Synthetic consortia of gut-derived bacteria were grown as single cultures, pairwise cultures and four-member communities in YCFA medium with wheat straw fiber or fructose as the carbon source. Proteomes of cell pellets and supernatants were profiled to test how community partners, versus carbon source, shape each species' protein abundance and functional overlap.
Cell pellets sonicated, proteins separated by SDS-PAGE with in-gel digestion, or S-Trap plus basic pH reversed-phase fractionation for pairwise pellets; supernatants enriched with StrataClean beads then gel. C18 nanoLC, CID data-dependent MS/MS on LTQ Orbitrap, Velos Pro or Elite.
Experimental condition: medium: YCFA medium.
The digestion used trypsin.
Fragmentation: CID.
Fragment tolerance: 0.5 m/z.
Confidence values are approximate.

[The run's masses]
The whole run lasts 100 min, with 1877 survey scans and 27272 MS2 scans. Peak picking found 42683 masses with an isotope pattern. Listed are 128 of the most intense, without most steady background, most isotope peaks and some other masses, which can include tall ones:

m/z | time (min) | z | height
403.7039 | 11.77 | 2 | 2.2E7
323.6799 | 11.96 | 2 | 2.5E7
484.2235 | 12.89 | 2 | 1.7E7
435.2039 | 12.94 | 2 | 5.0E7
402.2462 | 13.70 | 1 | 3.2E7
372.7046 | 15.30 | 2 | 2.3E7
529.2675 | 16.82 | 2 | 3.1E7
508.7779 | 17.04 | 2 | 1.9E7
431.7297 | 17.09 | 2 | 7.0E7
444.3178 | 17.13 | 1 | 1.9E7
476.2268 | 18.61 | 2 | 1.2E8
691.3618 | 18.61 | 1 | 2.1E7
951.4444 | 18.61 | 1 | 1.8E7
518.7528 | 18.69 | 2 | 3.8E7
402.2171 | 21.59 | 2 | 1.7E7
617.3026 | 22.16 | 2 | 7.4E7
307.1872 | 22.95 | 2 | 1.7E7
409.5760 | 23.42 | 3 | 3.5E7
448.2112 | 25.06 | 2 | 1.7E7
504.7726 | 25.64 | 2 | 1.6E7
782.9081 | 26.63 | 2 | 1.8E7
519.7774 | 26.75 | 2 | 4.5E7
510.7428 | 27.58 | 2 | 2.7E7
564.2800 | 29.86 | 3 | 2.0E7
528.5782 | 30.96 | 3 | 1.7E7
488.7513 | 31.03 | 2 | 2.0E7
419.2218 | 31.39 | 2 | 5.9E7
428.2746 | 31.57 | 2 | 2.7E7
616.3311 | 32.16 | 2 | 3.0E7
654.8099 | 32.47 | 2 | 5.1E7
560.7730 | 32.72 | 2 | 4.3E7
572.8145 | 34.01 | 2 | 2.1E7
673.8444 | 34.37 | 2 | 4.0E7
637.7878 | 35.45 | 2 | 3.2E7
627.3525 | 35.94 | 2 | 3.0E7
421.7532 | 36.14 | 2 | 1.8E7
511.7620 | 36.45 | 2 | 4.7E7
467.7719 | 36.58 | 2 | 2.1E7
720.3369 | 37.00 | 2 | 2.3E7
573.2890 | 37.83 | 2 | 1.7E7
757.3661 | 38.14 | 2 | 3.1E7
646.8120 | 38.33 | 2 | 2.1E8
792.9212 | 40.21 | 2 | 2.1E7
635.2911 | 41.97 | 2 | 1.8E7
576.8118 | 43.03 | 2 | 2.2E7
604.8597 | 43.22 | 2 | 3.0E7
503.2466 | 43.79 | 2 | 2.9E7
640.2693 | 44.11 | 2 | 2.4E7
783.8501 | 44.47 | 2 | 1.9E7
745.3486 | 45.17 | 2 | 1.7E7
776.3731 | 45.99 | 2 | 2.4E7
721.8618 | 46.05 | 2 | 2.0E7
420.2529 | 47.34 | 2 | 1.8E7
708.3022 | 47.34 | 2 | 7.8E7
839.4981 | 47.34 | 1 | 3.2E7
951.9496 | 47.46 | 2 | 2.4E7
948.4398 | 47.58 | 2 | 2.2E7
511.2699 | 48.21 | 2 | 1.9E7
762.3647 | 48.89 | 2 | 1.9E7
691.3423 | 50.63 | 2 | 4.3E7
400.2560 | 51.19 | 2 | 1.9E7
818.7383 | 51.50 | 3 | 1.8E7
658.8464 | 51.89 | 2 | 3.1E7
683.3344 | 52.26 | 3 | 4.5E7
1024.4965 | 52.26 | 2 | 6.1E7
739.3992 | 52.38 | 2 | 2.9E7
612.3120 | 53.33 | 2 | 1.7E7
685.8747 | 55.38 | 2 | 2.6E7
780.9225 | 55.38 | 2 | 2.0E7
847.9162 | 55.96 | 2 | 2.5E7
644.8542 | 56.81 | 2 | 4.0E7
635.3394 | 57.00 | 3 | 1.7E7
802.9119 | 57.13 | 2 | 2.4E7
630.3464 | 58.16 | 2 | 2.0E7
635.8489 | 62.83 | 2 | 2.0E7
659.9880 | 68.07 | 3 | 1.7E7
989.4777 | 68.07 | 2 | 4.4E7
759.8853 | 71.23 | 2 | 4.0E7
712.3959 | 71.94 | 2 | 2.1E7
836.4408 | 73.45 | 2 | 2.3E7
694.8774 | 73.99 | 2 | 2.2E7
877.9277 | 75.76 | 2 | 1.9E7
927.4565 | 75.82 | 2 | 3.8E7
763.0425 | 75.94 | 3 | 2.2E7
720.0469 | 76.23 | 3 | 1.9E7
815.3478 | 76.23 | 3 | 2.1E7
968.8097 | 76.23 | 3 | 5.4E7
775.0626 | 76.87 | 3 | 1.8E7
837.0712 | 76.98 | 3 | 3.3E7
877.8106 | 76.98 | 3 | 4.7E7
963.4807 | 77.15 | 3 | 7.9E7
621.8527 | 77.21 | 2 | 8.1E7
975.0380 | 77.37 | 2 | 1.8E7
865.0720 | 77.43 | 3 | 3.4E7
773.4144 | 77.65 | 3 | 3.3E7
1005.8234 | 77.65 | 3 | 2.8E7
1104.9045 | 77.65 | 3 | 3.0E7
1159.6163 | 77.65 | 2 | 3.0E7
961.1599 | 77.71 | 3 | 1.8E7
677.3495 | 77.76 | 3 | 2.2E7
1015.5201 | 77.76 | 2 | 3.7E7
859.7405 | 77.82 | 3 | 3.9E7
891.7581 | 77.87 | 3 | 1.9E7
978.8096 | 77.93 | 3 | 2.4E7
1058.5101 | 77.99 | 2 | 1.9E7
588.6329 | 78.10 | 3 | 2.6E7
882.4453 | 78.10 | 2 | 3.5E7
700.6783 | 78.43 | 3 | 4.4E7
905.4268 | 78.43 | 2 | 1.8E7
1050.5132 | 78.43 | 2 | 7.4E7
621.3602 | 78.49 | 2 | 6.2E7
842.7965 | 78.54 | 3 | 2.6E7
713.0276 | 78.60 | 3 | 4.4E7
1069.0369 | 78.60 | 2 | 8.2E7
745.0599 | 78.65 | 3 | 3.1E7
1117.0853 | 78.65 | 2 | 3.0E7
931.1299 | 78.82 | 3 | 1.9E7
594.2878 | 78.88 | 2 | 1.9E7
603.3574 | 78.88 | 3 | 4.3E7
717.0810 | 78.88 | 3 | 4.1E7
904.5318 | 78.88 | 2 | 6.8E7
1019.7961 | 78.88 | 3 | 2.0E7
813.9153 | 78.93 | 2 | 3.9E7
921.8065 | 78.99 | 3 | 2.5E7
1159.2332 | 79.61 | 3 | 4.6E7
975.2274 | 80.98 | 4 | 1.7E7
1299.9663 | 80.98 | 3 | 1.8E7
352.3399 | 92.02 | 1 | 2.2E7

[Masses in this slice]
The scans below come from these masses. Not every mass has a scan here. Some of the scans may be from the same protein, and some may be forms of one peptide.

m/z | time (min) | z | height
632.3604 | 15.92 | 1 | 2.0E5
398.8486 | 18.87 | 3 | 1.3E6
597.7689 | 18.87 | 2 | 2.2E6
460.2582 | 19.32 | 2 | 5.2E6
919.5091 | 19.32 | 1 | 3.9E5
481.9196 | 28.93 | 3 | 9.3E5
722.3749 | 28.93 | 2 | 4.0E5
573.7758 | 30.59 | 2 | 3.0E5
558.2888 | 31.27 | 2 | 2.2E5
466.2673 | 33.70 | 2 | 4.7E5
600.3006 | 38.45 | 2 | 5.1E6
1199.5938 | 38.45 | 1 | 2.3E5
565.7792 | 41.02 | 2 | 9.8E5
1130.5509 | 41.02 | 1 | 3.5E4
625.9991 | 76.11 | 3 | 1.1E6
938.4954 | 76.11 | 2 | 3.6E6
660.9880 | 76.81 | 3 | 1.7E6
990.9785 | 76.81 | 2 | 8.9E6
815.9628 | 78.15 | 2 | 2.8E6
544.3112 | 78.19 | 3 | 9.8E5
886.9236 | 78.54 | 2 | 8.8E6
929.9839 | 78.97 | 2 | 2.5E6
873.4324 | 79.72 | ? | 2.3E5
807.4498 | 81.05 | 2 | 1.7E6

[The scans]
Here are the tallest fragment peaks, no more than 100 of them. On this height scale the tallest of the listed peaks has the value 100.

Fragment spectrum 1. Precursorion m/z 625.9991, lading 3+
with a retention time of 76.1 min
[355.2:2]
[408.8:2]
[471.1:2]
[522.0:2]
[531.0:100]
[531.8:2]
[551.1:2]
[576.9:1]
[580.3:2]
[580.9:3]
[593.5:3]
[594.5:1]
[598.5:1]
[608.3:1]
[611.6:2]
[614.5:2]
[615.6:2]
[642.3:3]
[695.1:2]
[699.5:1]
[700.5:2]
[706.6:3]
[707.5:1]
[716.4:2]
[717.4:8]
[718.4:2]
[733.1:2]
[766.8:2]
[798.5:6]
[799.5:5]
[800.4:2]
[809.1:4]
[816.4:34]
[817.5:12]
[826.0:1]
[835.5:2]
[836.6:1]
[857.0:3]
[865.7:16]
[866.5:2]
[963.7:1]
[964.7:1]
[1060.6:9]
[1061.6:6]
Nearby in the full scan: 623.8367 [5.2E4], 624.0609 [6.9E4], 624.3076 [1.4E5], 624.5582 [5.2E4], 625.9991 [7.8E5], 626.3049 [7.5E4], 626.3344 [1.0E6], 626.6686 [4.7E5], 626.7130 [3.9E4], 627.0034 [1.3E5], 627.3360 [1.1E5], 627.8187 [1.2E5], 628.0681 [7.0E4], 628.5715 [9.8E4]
Assigned peaks:
  531.0 y9++
  816.4 b8
  865.7 b16++ or y16-H2O++
  817.5 b8 iso1
  1060.6 y9
  717.4 b7
  1061.6 y9 iso1
  798.5 b8-H2O
  809.1 b15++
  593.5 y5
  706.6 y6
  700.5 b7-NH3
  408.8 b8++
  835.5 y7
  718.4 b7 iso1
  695.1 y13++
  707.5 y6 iso1
  594.5 y5 iso1
  836.6 y7 iso1
Plausible peptides:
  QPYVSAAVPQEIFDAIK, 99%
Protein: Polyribonucleotide nucleotidyltransferase (pnp, A0A1M6CEG3, Butyrivibrio fibrisolvens)

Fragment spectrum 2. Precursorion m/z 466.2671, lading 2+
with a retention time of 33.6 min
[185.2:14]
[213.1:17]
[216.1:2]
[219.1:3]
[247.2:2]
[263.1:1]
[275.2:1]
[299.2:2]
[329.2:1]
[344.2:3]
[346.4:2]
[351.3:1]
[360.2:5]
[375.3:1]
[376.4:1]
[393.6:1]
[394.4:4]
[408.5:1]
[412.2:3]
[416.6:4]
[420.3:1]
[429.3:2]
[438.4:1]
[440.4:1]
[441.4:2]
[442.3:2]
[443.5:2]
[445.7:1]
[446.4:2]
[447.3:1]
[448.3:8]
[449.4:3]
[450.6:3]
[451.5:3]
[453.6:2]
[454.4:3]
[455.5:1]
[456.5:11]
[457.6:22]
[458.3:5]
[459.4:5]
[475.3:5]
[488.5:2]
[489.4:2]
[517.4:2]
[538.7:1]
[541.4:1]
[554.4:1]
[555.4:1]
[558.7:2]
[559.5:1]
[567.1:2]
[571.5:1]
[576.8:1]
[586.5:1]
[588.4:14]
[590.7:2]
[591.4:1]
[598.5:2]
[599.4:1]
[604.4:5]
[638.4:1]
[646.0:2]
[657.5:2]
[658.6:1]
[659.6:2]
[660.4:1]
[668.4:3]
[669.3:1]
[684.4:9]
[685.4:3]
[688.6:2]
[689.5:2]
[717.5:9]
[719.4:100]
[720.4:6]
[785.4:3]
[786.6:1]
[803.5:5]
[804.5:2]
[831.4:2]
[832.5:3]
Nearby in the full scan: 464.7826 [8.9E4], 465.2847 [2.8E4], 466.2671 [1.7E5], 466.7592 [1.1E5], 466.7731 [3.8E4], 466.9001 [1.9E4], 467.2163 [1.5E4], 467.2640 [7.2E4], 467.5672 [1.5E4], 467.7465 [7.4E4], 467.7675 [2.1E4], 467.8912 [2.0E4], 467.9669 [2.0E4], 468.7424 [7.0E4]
Assigned peaks:
  719.4 y7
  457.6 prec-H2O++
  213.1 b2
  588.4 y6
  185.2 a2
  720.4 y7 iso1
  360.2 y7++
  475.3 y5
  458.3 y5-NH3
  344.2 b3
  785.4 b8
  832.5 y8
  429.3 a4
  786.6 b8 iso1
Plausible peptides:
  VIMIEAGAK, 99%
Protein: Polyribonucleotide nucleotidyltransferase (pnp, A0A1M6CEG3, Butyrivibrio fibrisolvens)

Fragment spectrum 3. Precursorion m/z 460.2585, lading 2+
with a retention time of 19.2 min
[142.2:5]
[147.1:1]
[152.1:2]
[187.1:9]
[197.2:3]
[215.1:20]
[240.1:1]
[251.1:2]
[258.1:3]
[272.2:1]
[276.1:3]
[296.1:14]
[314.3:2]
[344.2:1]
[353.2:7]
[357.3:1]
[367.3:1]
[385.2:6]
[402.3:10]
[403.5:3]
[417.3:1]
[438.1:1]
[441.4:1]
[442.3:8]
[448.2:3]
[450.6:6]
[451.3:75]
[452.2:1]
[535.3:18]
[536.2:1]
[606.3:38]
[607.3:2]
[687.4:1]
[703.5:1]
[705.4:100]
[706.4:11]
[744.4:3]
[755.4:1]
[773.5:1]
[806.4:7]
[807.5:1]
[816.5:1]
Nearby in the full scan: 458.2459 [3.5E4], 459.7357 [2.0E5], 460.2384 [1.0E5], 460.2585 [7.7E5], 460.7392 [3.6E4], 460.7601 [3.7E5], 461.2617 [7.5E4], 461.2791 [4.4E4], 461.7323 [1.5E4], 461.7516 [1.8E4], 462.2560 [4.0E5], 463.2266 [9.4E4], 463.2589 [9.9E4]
Assigned peaks:
  705.4 y7
  451.3 prec-H2O++
  606.3 y6
  215.1 b2
  535.3 y5
  296.1 b3-H2O
  706.4 y7 iso1
  187.1 a2
  353.2 y7++
  806.4 y8
  385.2 b4
  197.2 b2-H2O
  258.1 y2-H2O
  276.1 y2
  448.2 y4
  607.3 y6 iso1
  314.3 b3
  807.5 y8 iso1
  536.2 y5 iso1
  147.1 y1
Plausible peptides:
  LTVASTAEK, 99%
Protein: Polyribonucleotide nucleotidyltransferase (pnp, A0A1M6CEG3, Butyrivibrio fibrisolvens)

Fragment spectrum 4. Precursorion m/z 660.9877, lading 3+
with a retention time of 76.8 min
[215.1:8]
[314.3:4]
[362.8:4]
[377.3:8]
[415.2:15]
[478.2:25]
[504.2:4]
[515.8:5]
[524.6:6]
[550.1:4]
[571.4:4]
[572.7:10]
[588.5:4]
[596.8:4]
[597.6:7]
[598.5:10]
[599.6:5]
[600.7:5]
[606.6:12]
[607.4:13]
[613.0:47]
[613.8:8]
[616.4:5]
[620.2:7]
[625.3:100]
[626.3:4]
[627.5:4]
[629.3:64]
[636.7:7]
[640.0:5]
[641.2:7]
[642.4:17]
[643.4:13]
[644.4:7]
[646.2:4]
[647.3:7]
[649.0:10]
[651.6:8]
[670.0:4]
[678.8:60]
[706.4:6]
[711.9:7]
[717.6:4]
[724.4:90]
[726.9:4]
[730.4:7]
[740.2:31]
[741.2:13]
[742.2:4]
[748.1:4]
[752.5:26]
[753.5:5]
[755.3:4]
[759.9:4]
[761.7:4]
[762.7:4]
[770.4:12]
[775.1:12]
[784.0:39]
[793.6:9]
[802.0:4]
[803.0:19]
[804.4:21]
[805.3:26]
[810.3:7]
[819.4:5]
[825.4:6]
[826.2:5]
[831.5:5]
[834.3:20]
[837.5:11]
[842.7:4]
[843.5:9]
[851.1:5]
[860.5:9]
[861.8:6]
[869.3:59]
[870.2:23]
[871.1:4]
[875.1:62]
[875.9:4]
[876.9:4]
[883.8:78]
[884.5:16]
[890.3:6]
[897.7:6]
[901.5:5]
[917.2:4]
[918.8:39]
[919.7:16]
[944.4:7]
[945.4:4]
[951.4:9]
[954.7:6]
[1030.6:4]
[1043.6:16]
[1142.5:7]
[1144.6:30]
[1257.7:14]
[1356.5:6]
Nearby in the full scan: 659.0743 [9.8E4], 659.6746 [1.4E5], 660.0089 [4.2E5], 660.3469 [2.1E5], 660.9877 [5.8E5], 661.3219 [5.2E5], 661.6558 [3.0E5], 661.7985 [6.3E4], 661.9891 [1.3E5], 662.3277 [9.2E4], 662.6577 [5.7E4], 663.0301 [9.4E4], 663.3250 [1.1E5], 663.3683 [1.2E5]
Assigned peaks:
  625.3 y5
  724.4 y6
  883.8 y15++
  629.3 b11++
  875.1 y15-H2O++
  678.8 b12++
  784.0 y13++
  1144.6 b10
  752.5 b13++ or b7-H2O
  478.2 y4
  834.3 y14++
  803.0 b14++
  415.2 b4
  1257.7 b11
  606.6 y10++
  770.4 b7
  837.5 y7
  572.7 b10++
  860.5 b15++
  951.4 y8
  215.1 b2
  377.3 y3
  706.4 y6-H2O
  901.5 b8
  515.8 b9++
  314.3 b3
  1030.6 b9
  626.3 y5 iso1
Plausible peptides:
  TIVTPEEMENLVFTDDK, 99%
Protein: Polyribonucleotide nucleotidyltransferase (pnp, A0A1M6CEG3, Butyrivibrio fibrisolvens)

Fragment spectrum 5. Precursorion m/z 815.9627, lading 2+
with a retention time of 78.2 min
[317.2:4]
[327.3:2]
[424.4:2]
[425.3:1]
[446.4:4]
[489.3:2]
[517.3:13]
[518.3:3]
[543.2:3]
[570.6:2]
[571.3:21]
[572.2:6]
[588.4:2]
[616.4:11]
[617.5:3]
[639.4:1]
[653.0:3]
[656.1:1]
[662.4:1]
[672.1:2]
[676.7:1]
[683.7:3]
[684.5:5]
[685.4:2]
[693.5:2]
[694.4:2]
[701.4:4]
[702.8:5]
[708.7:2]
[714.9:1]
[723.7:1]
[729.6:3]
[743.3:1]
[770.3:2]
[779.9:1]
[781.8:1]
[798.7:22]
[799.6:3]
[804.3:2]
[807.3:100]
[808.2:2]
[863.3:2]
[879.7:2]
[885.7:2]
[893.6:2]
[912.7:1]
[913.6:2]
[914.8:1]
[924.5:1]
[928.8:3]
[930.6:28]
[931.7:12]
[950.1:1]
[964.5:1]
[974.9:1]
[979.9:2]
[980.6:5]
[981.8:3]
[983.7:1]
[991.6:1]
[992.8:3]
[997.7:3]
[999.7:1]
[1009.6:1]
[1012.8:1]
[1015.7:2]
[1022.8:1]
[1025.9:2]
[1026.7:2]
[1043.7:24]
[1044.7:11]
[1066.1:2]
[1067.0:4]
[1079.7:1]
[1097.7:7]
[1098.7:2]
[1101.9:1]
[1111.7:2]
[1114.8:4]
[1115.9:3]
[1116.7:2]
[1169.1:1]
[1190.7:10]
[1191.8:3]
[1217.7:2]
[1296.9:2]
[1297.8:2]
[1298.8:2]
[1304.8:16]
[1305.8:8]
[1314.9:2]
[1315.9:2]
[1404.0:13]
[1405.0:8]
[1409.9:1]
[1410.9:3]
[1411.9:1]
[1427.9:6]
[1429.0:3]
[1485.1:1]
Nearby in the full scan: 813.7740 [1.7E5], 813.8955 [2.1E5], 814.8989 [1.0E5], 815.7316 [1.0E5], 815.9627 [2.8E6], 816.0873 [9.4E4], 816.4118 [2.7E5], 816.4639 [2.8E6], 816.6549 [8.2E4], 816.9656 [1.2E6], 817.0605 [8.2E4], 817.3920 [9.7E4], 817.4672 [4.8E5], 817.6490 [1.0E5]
Assigned peaks:
  807.3 prec-H2O++
  930.6 y9
  1043.7 y10
  798.7 y8-H2O or b7-NH3
  571.3 b5-NH3
  1304.8 y12
  1404.0 y13
  517.3 y5
  931.7 y9 iso1
  616.4 y6
  1044.7 y10 iso1
  1190.7 y11
  1305.8 y12 iso1
  1405.0 y13 iso1
  1097.7 b10-NH3
  1427.9 b13
  572.2 b5-NH3 iso1
  684.5 b6-NH3
  1114.8 b10
  701.4 b6
  317.2 y3
  446.4 y4
  653.0 y12++
  617.5 y6 iso1
  1191.8 y11 iso1
  1115.9 b10 iso1
  1410.9 b13-NH3
  729.6 y7
  1429.0 b13 iso1
  518.3 y5 iso1
  997.7 b9-H2O
  1098.7 b10-NH3 iso1
  1297.8 b12-NH3
  1296.9 b12-H2O
  588.4 b5
  327.3 b3
  1026.7 y10-NH3
  685.4 b6-NH3 iso1
  1298.8 b12-NH3 iso1
  1411.9 b13-NH3 iso1
Plausible peptides:
  QVVNFINSIVAEIGK, 99%
Protein: Polyribonucleotide nucleotidyltransferase (pnp, A0A1M6CEG3, Butyrivibrio fibrisolvens)

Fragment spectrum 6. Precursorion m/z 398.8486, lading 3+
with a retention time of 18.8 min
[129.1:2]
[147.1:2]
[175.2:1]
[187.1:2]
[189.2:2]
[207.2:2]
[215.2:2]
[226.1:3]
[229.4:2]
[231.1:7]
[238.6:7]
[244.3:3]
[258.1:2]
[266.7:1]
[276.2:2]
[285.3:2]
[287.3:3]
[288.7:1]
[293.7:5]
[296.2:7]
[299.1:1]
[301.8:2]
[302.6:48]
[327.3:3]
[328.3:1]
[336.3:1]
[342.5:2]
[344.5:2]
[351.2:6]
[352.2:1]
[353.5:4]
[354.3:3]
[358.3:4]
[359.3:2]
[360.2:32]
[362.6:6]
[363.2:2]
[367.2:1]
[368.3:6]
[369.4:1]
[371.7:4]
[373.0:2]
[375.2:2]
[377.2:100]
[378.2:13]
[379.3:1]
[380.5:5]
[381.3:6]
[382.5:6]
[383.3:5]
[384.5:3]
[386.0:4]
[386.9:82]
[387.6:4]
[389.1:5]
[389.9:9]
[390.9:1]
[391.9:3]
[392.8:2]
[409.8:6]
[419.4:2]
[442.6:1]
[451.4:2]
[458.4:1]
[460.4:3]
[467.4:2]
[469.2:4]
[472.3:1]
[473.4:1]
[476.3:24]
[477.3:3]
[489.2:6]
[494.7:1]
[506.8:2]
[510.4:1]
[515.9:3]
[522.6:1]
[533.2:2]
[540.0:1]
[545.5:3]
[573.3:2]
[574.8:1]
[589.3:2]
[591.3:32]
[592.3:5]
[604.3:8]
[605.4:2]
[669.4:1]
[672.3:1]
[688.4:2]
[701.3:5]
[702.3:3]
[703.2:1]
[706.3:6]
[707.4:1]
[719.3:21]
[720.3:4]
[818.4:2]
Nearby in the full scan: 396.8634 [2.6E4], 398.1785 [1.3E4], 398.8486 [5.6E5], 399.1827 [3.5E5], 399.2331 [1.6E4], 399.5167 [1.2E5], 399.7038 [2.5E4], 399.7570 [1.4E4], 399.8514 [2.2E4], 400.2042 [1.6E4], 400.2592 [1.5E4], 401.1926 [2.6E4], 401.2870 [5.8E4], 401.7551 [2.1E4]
Assigned peaks:
  377.2 y3
  302.6 b5++
  591.3 y5
  360.2 b6++
  476.3 y4
  719.3 b6
  378.2 y3 iso1
  604.3 b5
  296.2 y5++
  489.2 b4
  706.3 y6
  701.3 b6-H2O
  592.3 y5 iso1
  358.3 b3
  720.3 b6 iso1
  226.1 b2-H2O
  244.3 b2
  477.3 y4 iso1
  702.3 b6-H2O iso1
  276.2 y2
  129.1 y1-H2O
  605.4 b5 iso1
  707.4 y6 iso1
Plausible peptides:
  DKNMDDVTEK, 99%
Protein: Polyribonucleotide nucleotidyltransferase (pnp, A0A1M6CEG3, Butyrivibrio fibrisolvens)

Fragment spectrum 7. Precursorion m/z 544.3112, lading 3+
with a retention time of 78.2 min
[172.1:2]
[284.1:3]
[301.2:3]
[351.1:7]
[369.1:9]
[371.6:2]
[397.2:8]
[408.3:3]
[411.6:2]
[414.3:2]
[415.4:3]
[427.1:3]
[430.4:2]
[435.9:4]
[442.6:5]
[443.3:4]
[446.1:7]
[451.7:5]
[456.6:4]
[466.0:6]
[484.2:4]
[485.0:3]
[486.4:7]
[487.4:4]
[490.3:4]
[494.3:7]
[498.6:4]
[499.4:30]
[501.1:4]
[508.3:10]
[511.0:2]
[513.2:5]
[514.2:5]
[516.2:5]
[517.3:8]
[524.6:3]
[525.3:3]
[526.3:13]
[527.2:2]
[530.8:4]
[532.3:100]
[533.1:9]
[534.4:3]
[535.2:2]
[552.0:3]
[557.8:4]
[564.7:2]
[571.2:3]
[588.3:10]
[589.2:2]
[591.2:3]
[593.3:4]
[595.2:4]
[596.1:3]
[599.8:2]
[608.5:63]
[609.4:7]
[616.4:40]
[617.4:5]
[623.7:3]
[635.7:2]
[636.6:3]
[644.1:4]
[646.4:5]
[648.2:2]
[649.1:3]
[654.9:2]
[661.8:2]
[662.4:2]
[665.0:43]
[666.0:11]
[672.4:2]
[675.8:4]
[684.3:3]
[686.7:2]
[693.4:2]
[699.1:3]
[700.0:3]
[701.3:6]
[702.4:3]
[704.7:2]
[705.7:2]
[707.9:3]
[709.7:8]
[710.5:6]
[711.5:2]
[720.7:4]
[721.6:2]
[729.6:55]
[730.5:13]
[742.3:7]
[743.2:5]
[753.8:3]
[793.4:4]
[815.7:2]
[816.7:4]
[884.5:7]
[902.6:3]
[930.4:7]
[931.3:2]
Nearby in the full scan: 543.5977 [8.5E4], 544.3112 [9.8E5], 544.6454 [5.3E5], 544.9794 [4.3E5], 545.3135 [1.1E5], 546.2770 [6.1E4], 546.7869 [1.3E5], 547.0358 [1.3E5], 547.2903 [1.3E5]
Same neutral mass as scan 5, in a different charge state and at about the same time. The peaks in common include scan 5's b5, b6, y5, y6, y7 and y9.
Assigned peaks:
  729.6 y7
  616.4 y6
  499.4 b9-H2O++
  730.5 y7 iso1
  588.3 b5
  508.3 b9++
  517.3 y5
  930.4 y9
  701.3 b6
  617.4 y6 iso1
  931.3 y9 iso1
  589.2 b5 iso1
Plausible peptides:
  QVVNFINSIVAEIGK, 99%
Protein: Polyribonucleotide nucleotidyltransferase (pnp, A0A1M6CEG3, Butyrivibrio fibrisolvens)

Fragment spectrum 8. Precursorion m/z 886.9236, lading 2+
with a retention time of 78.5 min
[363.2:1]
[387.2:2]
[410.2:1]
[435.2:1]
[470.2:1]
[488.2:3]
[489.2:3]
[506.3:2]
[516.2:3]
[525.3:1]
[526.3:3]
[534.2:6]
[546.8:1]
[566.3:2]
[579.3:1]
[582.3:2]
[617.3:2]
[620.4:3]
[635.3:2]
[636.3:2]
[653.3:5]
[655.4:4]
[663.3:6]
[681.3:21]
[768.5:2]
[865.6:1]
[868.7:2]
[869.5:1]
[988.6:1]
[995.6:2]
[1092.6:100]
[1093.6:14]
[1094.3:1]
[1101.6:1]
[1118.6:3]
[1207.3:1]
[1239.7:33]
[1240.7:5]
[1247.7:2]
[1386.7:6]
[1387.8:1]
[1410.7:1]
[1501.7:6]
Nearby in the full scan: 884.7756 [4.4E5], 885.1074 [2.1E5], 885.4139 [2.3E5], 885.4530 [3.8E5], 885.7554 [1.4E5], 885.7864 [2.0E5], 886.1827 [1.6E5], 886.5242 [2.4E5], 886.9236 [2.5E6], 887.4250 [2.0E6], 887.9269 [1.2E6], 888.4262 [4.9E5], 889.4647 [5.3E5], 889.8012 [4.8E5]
Assigned peaks:
  1092.6 y9
  1239.7 y10
  681.3 b6
  1093.6 y9 iso1
  534.2 b5
  1501.7 y12
  1386.7 y11
  663.3 b6-H2O
  653.3 a6
  1240.7 y10 iso1
  655.4 y5
  516.2 b5-H2O
  1118.6 b10
  526.3 y4
  620.4 y10++
  768.5 y6
  506.3 a5
  387.2 b4
  1247.7 b11
  1387.8 y11 iso1
  1410.7 b12
  363.2 y3
  1101.6 b10-NH3
Plausible peptides:
  DGVDFFPLNIEYSEK, 99%
Protein: Polyribonucleotide nucleotidyltransferase (pnp, A0A1M6CEG3, Butyrivibrio fibrisolvens)

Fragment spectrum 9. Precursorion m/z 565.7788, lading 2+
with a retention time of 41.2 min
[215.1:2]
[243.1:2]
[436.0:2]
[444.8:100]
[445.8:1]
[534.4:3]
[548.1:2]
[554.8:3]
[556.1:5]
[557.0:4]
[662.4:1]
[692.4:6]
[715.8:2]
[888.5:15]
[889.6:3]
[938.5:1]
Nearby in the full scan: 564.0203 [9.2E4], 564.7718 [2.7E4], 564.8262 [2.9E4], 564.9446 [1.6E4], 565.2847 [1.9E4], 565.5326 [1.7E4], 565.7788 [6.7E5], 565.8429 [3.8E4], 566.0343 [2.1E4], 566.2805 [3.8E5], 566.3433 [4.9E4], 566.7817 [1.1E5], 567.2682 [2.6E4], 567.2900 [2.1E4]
Assigned peaks:
  444.8 y7++
  888.5 y7
  889.6 y7 iso1
  534.4 y4
  215.1 a2
  938.5 b8-H2O
Plausible peptides:
  EIPEQDMIR, 90%
Protein: Polyribonucleotide nucleotidyltransferase (pnp, A0A1M6CEG3, Butyrivibrio fibrisolvens)

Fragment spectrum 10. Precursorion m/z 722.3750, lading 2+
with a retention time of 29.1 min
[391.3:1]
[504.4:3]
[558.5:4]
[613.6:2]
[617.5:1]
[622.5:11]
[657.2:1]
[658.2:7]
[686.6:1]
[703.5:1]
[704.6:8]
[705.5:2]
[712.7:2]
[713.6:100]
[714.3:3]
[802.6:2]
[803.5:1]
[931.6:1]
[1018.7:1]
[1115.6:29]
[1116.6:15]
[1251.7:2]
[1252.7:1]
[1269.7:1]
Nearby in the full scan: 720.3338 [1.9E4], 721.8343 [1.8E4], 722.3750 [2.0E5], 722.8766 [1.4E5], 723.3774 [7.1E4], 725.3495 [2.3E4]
Assigned peaks:
  713.6 prec-H2O++
  1115.6 y10
  1116.6 y10 iso1
  622.5 y11++
  658.2 y12++
  558.5 y10++
  504.4 y4
  1251.7 b12-H2O
  1269.7 b12
  391.3 y3
  617.5 y5
Plausible peptides:
  EAKPSENAILTDR, 99%
Protein: Polyribonucleotide nucleotidyltransferase (pnp, A0A1M6CEG3, Butyrivibrio fibrisolvens)

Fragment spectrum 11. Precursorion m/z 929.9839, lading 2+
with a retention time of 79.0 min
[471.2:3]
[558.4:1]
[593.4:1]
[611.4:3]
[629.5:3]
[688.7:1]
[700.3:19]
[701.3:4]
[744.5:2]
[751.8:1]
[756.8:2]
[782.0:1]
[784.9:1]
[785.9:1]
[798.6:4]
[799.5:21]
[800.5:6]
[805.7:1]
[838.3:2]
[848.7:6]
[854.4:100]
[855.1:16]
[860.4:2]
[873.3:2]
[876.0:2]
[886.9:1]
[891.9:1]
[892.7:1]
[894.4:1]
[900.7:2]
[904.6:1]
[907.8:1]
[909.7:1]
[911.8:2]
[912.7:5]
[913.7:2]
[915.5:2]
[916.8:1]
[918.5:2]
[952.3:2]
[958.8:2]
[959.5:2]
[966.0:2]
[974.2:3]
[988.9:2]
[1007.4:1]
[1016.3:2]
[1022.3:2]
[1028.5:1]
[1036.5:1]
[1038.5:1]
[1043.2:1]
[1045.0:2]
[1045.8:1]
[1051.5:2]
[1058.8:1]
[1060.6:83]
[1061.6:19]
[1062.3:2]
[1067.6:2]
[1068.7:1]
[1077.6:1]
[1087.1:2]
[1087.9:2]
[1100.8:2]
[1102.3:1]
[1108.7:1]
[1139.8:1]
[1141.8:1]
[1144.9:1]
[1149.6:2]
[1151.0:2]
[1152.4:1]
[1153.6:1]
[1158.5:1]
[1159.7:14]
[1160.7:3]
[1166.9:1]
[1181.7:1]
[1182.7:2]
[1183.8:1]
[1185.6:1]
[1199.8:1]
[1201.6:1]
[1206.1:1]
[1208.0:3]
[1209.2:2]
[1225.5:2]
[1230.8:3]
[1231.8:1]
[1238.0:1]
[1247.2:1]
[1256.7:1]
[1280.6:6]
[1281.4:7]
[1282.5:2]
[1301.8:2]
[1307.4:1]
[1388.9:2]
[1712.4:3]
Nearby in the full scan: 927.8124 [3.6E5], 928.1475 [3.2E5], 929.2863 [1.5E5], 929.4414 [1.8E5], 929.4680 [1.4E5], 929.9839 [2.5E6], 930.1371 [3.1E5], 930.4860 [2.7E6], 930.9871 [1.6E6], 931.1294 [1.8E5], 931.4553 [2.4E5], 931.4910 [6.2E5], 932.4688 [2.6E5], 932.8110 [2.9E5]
Compared with scan 1, the neutral mass is about 17.02 Da lighter. Shared peaks include scan 1's y9. Shifted by that mass: scan 1's b7 to 700.3, b8 to 799.5.
Assigned peaks:
  1060.6 y9
  799.5 b8
  700.3 b7
  1061.6 y9 iso1
  1159.7 y10
  800.5 b8 iso1
  701.3 b7 iso1
  1230.8 y11
  1160.7 y10 iso1
  629.5 b6
  471.2 b4
  611.4 b6-H2O
  1231.8 y11 iso1
Plausible peptides:
  [-17.0265]-QPYVSAAVPQEIFDAIK, 99%
Protein: Polyribonucleotide nucleotidyltransferase (pnp, A0A1M6CEG3, Butyrivibrio fibrisolvens)

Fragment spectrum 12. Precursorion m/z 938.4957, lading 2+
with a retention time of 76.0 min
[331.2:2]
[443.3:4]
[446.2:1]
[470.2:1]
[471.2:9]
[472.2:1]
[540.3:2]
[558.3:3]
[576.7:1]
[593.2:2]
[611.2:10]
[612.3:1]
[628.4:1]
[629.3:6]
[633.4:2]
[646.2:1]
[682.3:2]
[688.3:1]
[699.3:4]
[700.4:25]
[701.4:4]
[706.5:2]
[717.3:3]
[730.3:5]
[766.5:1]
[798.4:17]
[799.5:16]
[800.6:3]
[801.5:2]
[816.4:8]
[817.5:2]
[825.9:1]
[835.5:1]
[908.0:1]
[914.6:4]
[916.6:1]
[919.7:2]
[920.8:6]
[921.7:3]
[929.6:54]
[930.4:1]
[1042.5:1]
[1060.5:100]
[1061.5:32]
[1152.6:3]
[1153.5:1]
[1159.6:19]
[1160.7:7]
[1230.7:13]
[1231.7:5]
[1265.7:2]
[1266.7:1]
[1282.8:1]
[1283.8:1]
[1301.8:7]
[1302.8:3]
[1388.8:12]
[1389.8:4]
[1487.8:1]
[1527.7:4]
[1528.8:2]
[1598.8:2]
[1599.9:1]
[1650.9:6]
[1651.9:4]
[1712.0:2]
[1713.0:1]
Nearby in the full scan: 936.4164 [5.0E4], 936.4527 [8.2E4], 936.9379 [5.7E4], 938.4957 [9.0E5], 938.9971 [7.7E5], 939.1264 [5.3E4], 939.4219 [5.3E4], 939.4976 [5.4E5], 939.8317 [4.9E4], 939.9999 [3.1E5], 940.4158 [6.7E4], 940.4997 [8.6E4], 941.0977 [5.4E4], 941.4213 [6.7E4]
Same neutral mass as scan 1, at another charge and at about the same time. Recurring here: scan 1's b7, b8, y5, y6, y7 and y9.
Assigned peaks:
  1060.5 y9
  929.6 prec-H2O++
  1061.5 y9 iso1
  700.4 b7-NH3
  1159.6 y10
  798.4 b8-H2O
  1230.7 y11
  1388.8 y13
  471.2 b4-NH3
  816.4 b8
  1301.8 y12
  1160.7 y10 iso1
  1650.9 y15
  629.3 b6-NH3
  1231.7 y11 iso1
  699.3 b7-H2O
  1389.8 y13 iso1
  1527.7 b14-H2O
  701.4 b7-NH3 iso1
  1651.9 y15 iso1
  558.3 b5-NH3
  1302.8 y12 iso1
  717.3 b7
  1152.6 b11-H2O
  593.2 y5
  706.5 y6
  1598.8 b15-H2O
  331.2 y3
  446.2 y4
  1599.9 b15-H2O iso1
  835.5 y7
  472.2 b4-NH3 iso1
Plausible peptides:
  QPYVSAAVPQEIFDAIK, 99%
Protein: Polyribonucleotide nucleotidyltransferase (pnp, A0A1M6CEG3, Butyrivibrio fibrisolvens)

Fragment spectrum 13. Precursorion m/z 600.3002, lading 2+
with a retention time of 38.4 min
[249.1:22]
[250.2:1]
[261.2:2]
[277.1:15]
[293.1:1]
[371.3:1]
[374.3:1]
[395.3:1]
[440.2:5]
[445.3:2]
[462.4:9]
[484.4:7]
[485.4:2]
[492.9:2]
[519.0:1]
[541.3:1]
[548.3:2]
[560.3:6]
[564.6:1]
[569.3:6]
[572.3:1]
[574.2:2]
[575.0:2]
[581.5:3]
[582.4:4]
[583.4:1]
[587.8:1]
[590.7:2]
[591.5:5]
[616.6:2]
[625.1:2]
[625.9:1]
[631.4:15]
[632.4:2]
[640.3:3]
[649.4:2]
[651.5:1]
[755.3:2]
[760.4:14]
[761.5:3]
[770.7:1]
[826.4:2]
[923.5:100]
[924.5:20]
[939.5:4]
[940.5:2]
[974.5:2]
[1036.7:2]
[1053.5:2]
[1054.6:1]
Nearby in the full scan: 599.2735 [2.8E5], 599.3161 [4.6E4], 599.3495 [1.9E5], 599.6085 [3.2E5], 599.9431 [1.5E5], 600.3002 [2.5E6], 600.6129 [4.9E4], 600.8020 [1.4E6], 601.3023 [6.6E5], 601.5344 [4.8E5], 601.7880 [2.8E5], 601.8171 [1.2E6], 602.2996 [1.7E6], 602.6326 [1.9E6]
Assigned peaks:
  923.5 y8
  249.1 a2
  924.5 y8 iso1
  277.1 b2
  631.4 y6
  760.4 y7
  462.4 y8++
  560.3 y5
  569.3 b4
  591.5 prec-H2O++
  440.2 b3
  939.5 b8
  761.5 y7 iso1
  640.3 b5
  445.3 y4
  826.4 b7
  261.2 y2
  755.3 b6
  632.4 y6 iso1
  940.5 b8 iso1
  374.3 y3
Plausible peptides:
  YIYEADAINK, 99%
Protein: Polyribonucleotide nucleotidyltransferase (pnp, A0A1M6CEG3, Butyrivibrio fibrisolvens)

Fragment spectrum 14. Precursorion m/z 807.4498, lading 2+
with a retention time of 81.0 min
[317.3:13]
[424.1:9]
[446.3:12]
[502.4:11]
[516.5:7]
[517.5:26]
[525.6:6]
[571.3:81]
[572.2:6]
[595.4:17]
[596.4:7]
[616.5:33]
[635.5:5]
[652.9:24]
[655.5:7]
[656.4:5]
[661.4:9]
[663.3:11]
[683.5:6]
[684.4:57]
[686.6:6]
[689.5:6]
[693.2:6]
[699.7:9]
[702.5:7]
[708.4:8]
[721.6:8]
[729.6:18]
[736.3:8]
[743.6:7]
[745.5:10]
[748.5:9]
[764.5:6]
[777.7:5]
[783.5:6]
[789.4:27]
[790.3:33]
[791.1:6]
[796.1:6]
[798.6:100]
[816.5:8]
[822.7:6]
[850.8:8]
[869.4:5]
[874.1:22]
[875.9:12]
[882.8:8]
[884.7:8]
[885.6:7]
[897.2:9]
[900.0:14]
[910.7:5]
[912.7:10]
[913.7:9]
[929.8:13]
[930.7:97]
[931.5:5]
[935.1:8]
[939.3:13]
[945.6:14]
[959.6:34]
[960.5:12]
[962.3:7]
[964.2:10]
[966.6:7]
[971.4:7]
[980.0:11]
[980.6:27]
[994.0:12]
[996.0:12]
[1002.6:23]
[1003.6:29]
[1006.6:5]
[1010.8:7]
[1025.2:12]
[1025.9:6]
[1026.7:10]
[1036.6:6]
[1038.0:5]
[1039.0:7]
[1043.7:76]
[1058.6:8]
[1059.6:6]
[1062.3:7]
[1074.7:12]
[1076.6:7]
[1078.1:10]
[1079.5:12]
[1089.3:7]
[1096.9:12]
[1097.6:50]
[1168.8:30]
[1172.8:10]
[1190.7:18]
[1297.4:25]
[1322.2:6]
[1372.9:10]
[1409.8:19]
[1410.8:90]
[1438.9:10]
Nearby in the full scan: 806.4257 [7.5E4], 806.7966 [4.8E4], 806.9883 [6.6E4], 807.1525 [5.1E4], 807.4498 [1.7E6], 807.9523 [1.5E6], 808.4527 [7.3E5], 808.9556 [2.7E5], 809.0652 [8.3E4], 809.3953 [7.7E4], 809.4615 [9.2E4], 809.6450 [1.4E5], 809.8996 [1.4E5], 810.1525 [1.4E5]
Relative to scan 5, this peptide measures about 17.03 Da lighter. Shared peaks include scan 5's y4, y5, y6, y7, y9, y10, y11 and y12++. Moved by the same mass: scan 5's b5 to 571.3, b6 to 684.4, b10 to 1097.6, b13 to 1410.8.
Assigned peaks:
  798.6 prec-H2O++
  930.7 y9
  1410.8 b13
  571.3 b5
  1043.7 y10
  684.4 b6
  1097.6 b10
  616.5 y6
  1168.8 b11
  980.6 b9-H2O
  517.5 y5
  652.9 y12++
  1190.7 y11
  729.6 y7
  317.3 y3
  1079.5 b10-H2O
  446.3 y4
  1172.8 y11-H2O
  1026.7 y10-NH3
  424.1 b4
  816.5 y8
  702.5 y13++
  572.2 b5 iso1
  931.5 y9 iso1
Plausible peptides:
  [-17.0265]-QVVNFINSIVAEIGK, 99%
Protein: Polyribonucleotide nucleotidyltransferase (pnp, A0A1M6CEG3, Butyrivibrio fibrisolvens)

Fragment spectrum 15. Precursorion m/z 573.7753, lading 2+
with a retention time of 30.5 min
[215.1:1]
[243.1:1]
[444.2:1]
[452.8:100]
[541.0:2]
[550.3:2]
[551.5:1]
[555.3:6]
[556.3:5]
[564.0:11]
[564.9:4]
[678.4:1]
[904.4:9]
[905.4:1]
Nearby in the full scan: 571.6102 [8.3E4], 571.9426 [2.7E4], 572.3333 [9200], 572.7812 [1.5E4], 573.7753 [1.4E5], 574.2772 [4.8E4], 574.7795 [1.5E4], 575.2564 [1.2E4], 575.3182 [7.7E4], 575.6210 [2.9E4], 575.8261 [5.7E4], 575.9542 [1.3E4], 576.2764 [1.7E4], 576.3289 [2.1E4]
Assigned peaks:
  452.8 y7++
  904.4 y7
  905.4 y7 iso1
Plausible peptides:
  EIPEQDM[+15.9949]IR, 90%
Protein: Polyribonucleotide nucleotidyltransferase (pnp, A0A1M6CEG3, Butyrivibrio fibrisolvens)

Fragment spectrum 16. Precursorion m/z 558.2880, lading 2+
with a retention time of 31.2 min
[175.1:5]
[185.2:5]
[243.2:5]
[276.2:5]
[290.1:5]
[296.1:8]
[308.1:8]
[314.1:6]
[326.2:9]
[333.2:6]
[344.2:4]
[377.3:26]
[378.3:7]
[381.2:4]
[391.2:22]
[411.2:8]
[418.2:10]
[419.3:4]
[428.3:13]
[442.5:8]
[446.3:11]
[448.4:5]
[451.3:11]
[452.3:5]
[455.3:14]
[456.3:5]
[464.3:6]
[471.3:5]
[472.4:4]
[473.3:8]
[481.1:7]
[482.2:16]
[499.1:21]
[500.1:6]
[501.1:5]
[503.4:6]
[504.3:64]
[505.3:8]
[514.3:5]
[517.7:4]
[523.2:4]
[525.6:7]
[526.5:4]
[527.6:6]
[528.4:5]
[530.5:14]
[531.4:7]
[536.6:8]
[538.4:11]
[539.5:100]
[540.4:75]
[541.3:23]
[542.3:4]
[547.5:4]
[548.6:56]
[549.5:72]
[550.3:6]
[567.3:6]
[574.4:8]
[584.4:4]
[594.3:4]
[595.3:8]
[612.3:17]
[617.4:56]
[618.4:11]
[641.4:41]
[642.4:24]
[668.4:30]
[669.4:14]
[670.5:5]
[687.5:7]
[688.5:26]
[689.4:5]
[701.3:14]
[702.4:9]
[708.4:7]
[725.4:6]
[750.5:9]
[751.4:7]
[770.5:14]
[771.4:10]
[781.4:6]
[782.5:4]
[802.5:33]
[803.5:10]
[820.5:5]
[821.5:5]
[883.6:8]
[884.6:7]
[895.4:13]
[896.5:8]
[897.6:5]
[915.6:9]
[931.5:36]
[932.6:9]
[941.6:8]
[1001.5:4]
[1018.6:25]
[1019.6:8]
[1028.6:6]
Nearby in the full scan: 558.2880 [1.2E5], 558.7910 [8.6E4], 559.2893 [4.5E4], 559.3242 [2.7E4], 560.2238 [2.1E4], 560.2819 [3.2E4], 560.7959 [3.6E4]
Against scan 10, the neutral mass is about 328.17 Da lighter. The peaks in common include scan 10's y3, y4 and y5. Moved by the same mass: scan 10's b12 to 941.6 (b9 here).
Assigned peaks:
  549.5 prec-H2O++
  504.3 y4
  617.4 y5
  931.5 y8
  802.5 y7
  688.5 y6
  1018.6 y9
  391.2 y3
  499.1 b5
  612.3 b6
  482.2 b5-NH3
  428.3 b4
  618.4 y5 iso1
  803.5 y7 iso1
  932.6 y8 iso1
  595.3 b6-NH3
  505.3 y4 iso1
  296.1 b3-H2O
  1019.6 y9 iso1
  411.2 b4-NH3
  941.6 b9
  708.4 b7-NH3
  500.1 b5 iso1
  314.1 b3
  725.4 b7
  185.2 b2
  290.1 y2
  175.1 y1
  689.4 y6 iso1
  1001.5 y9-NH3
  584.4 a6
  594.3 b6-H2O
Plausible peptides:
  PSENAILTDR, 99%
Protein: Polyribonucleotide nucleotidyltransferase (pnp, A0A1M6CEG3, Butyrivibrio fibrisolvens)

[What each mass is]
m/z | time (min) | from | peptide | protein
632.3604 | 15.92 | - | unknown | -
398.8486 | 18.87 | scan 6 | DKNMDDVTEK | pnp
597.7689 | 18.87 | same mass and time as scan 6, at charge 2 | DKNMDDVTEK | pnp
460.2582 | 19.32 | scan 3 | LTVASTAEK | pnp
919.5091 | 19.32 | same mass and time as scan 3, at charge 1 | LTVASTAEK | pnp
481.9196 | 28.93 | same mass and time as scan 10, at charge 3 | EAKPSENAILTDR | pnp
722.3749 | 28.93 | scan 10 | EAKPSENAILTDR | pnp
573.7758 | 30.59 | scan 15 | EIPEQDM[+15.9949]IR | pnp
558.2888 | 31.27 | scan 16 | PSENAILTDR | pnp
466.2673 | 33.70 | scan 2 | VIMIEAGAK | pnp
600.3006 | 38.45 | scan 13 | YIYEADAINK | pnp
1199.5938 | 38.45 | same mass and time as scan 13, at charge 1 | YIYEADAINK | pnp
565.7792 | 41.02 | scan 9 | EIPEQDMIR | pnp
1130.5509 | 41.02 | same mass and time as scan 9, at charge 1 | EIPEQDMIR | pnp
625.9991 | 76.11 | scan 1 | QPYVSAAVPQEIFDAIK | pnp
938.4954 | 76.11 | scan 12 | QPYVSAAVPQEIFDAIK | pnp
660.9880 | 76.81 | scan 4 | TIVTPEEMENLVFTDDK | pnp
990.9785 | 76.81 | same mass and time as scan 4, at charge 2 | TIVTPEEMENLVFTDDK | pnp
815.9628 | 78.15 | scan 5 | QVVNFINSIVAEIGK | pnp
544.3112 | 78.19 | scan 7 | QVVNFINSIVAEIGK | pnp
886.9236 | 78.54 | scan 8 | DGVDFFPLNIEYSEK | pnp
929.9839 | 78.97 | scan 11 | [-17.0265]-QPYVSAAVPQEIFDAIK | pnp
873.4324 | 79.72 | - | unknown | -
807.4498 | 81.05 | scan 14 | [-17.0265]-QVVNFINSIVAEIGK | pnp

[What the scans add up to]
- Scans 1, 2, 3, 4, 5, 6, 7, 8, 9, 10, 11, 12, 13, 14, 15 and 16: 11 peptides of Polyribonucleotide nucleotidyltransferase (pnp, A0A1M6CEG3, Butyrivibrio fibrisolvens). These scans cover residues 50-64, 79-91, 175-226, 229-262 and 266-275 of its 698 residues.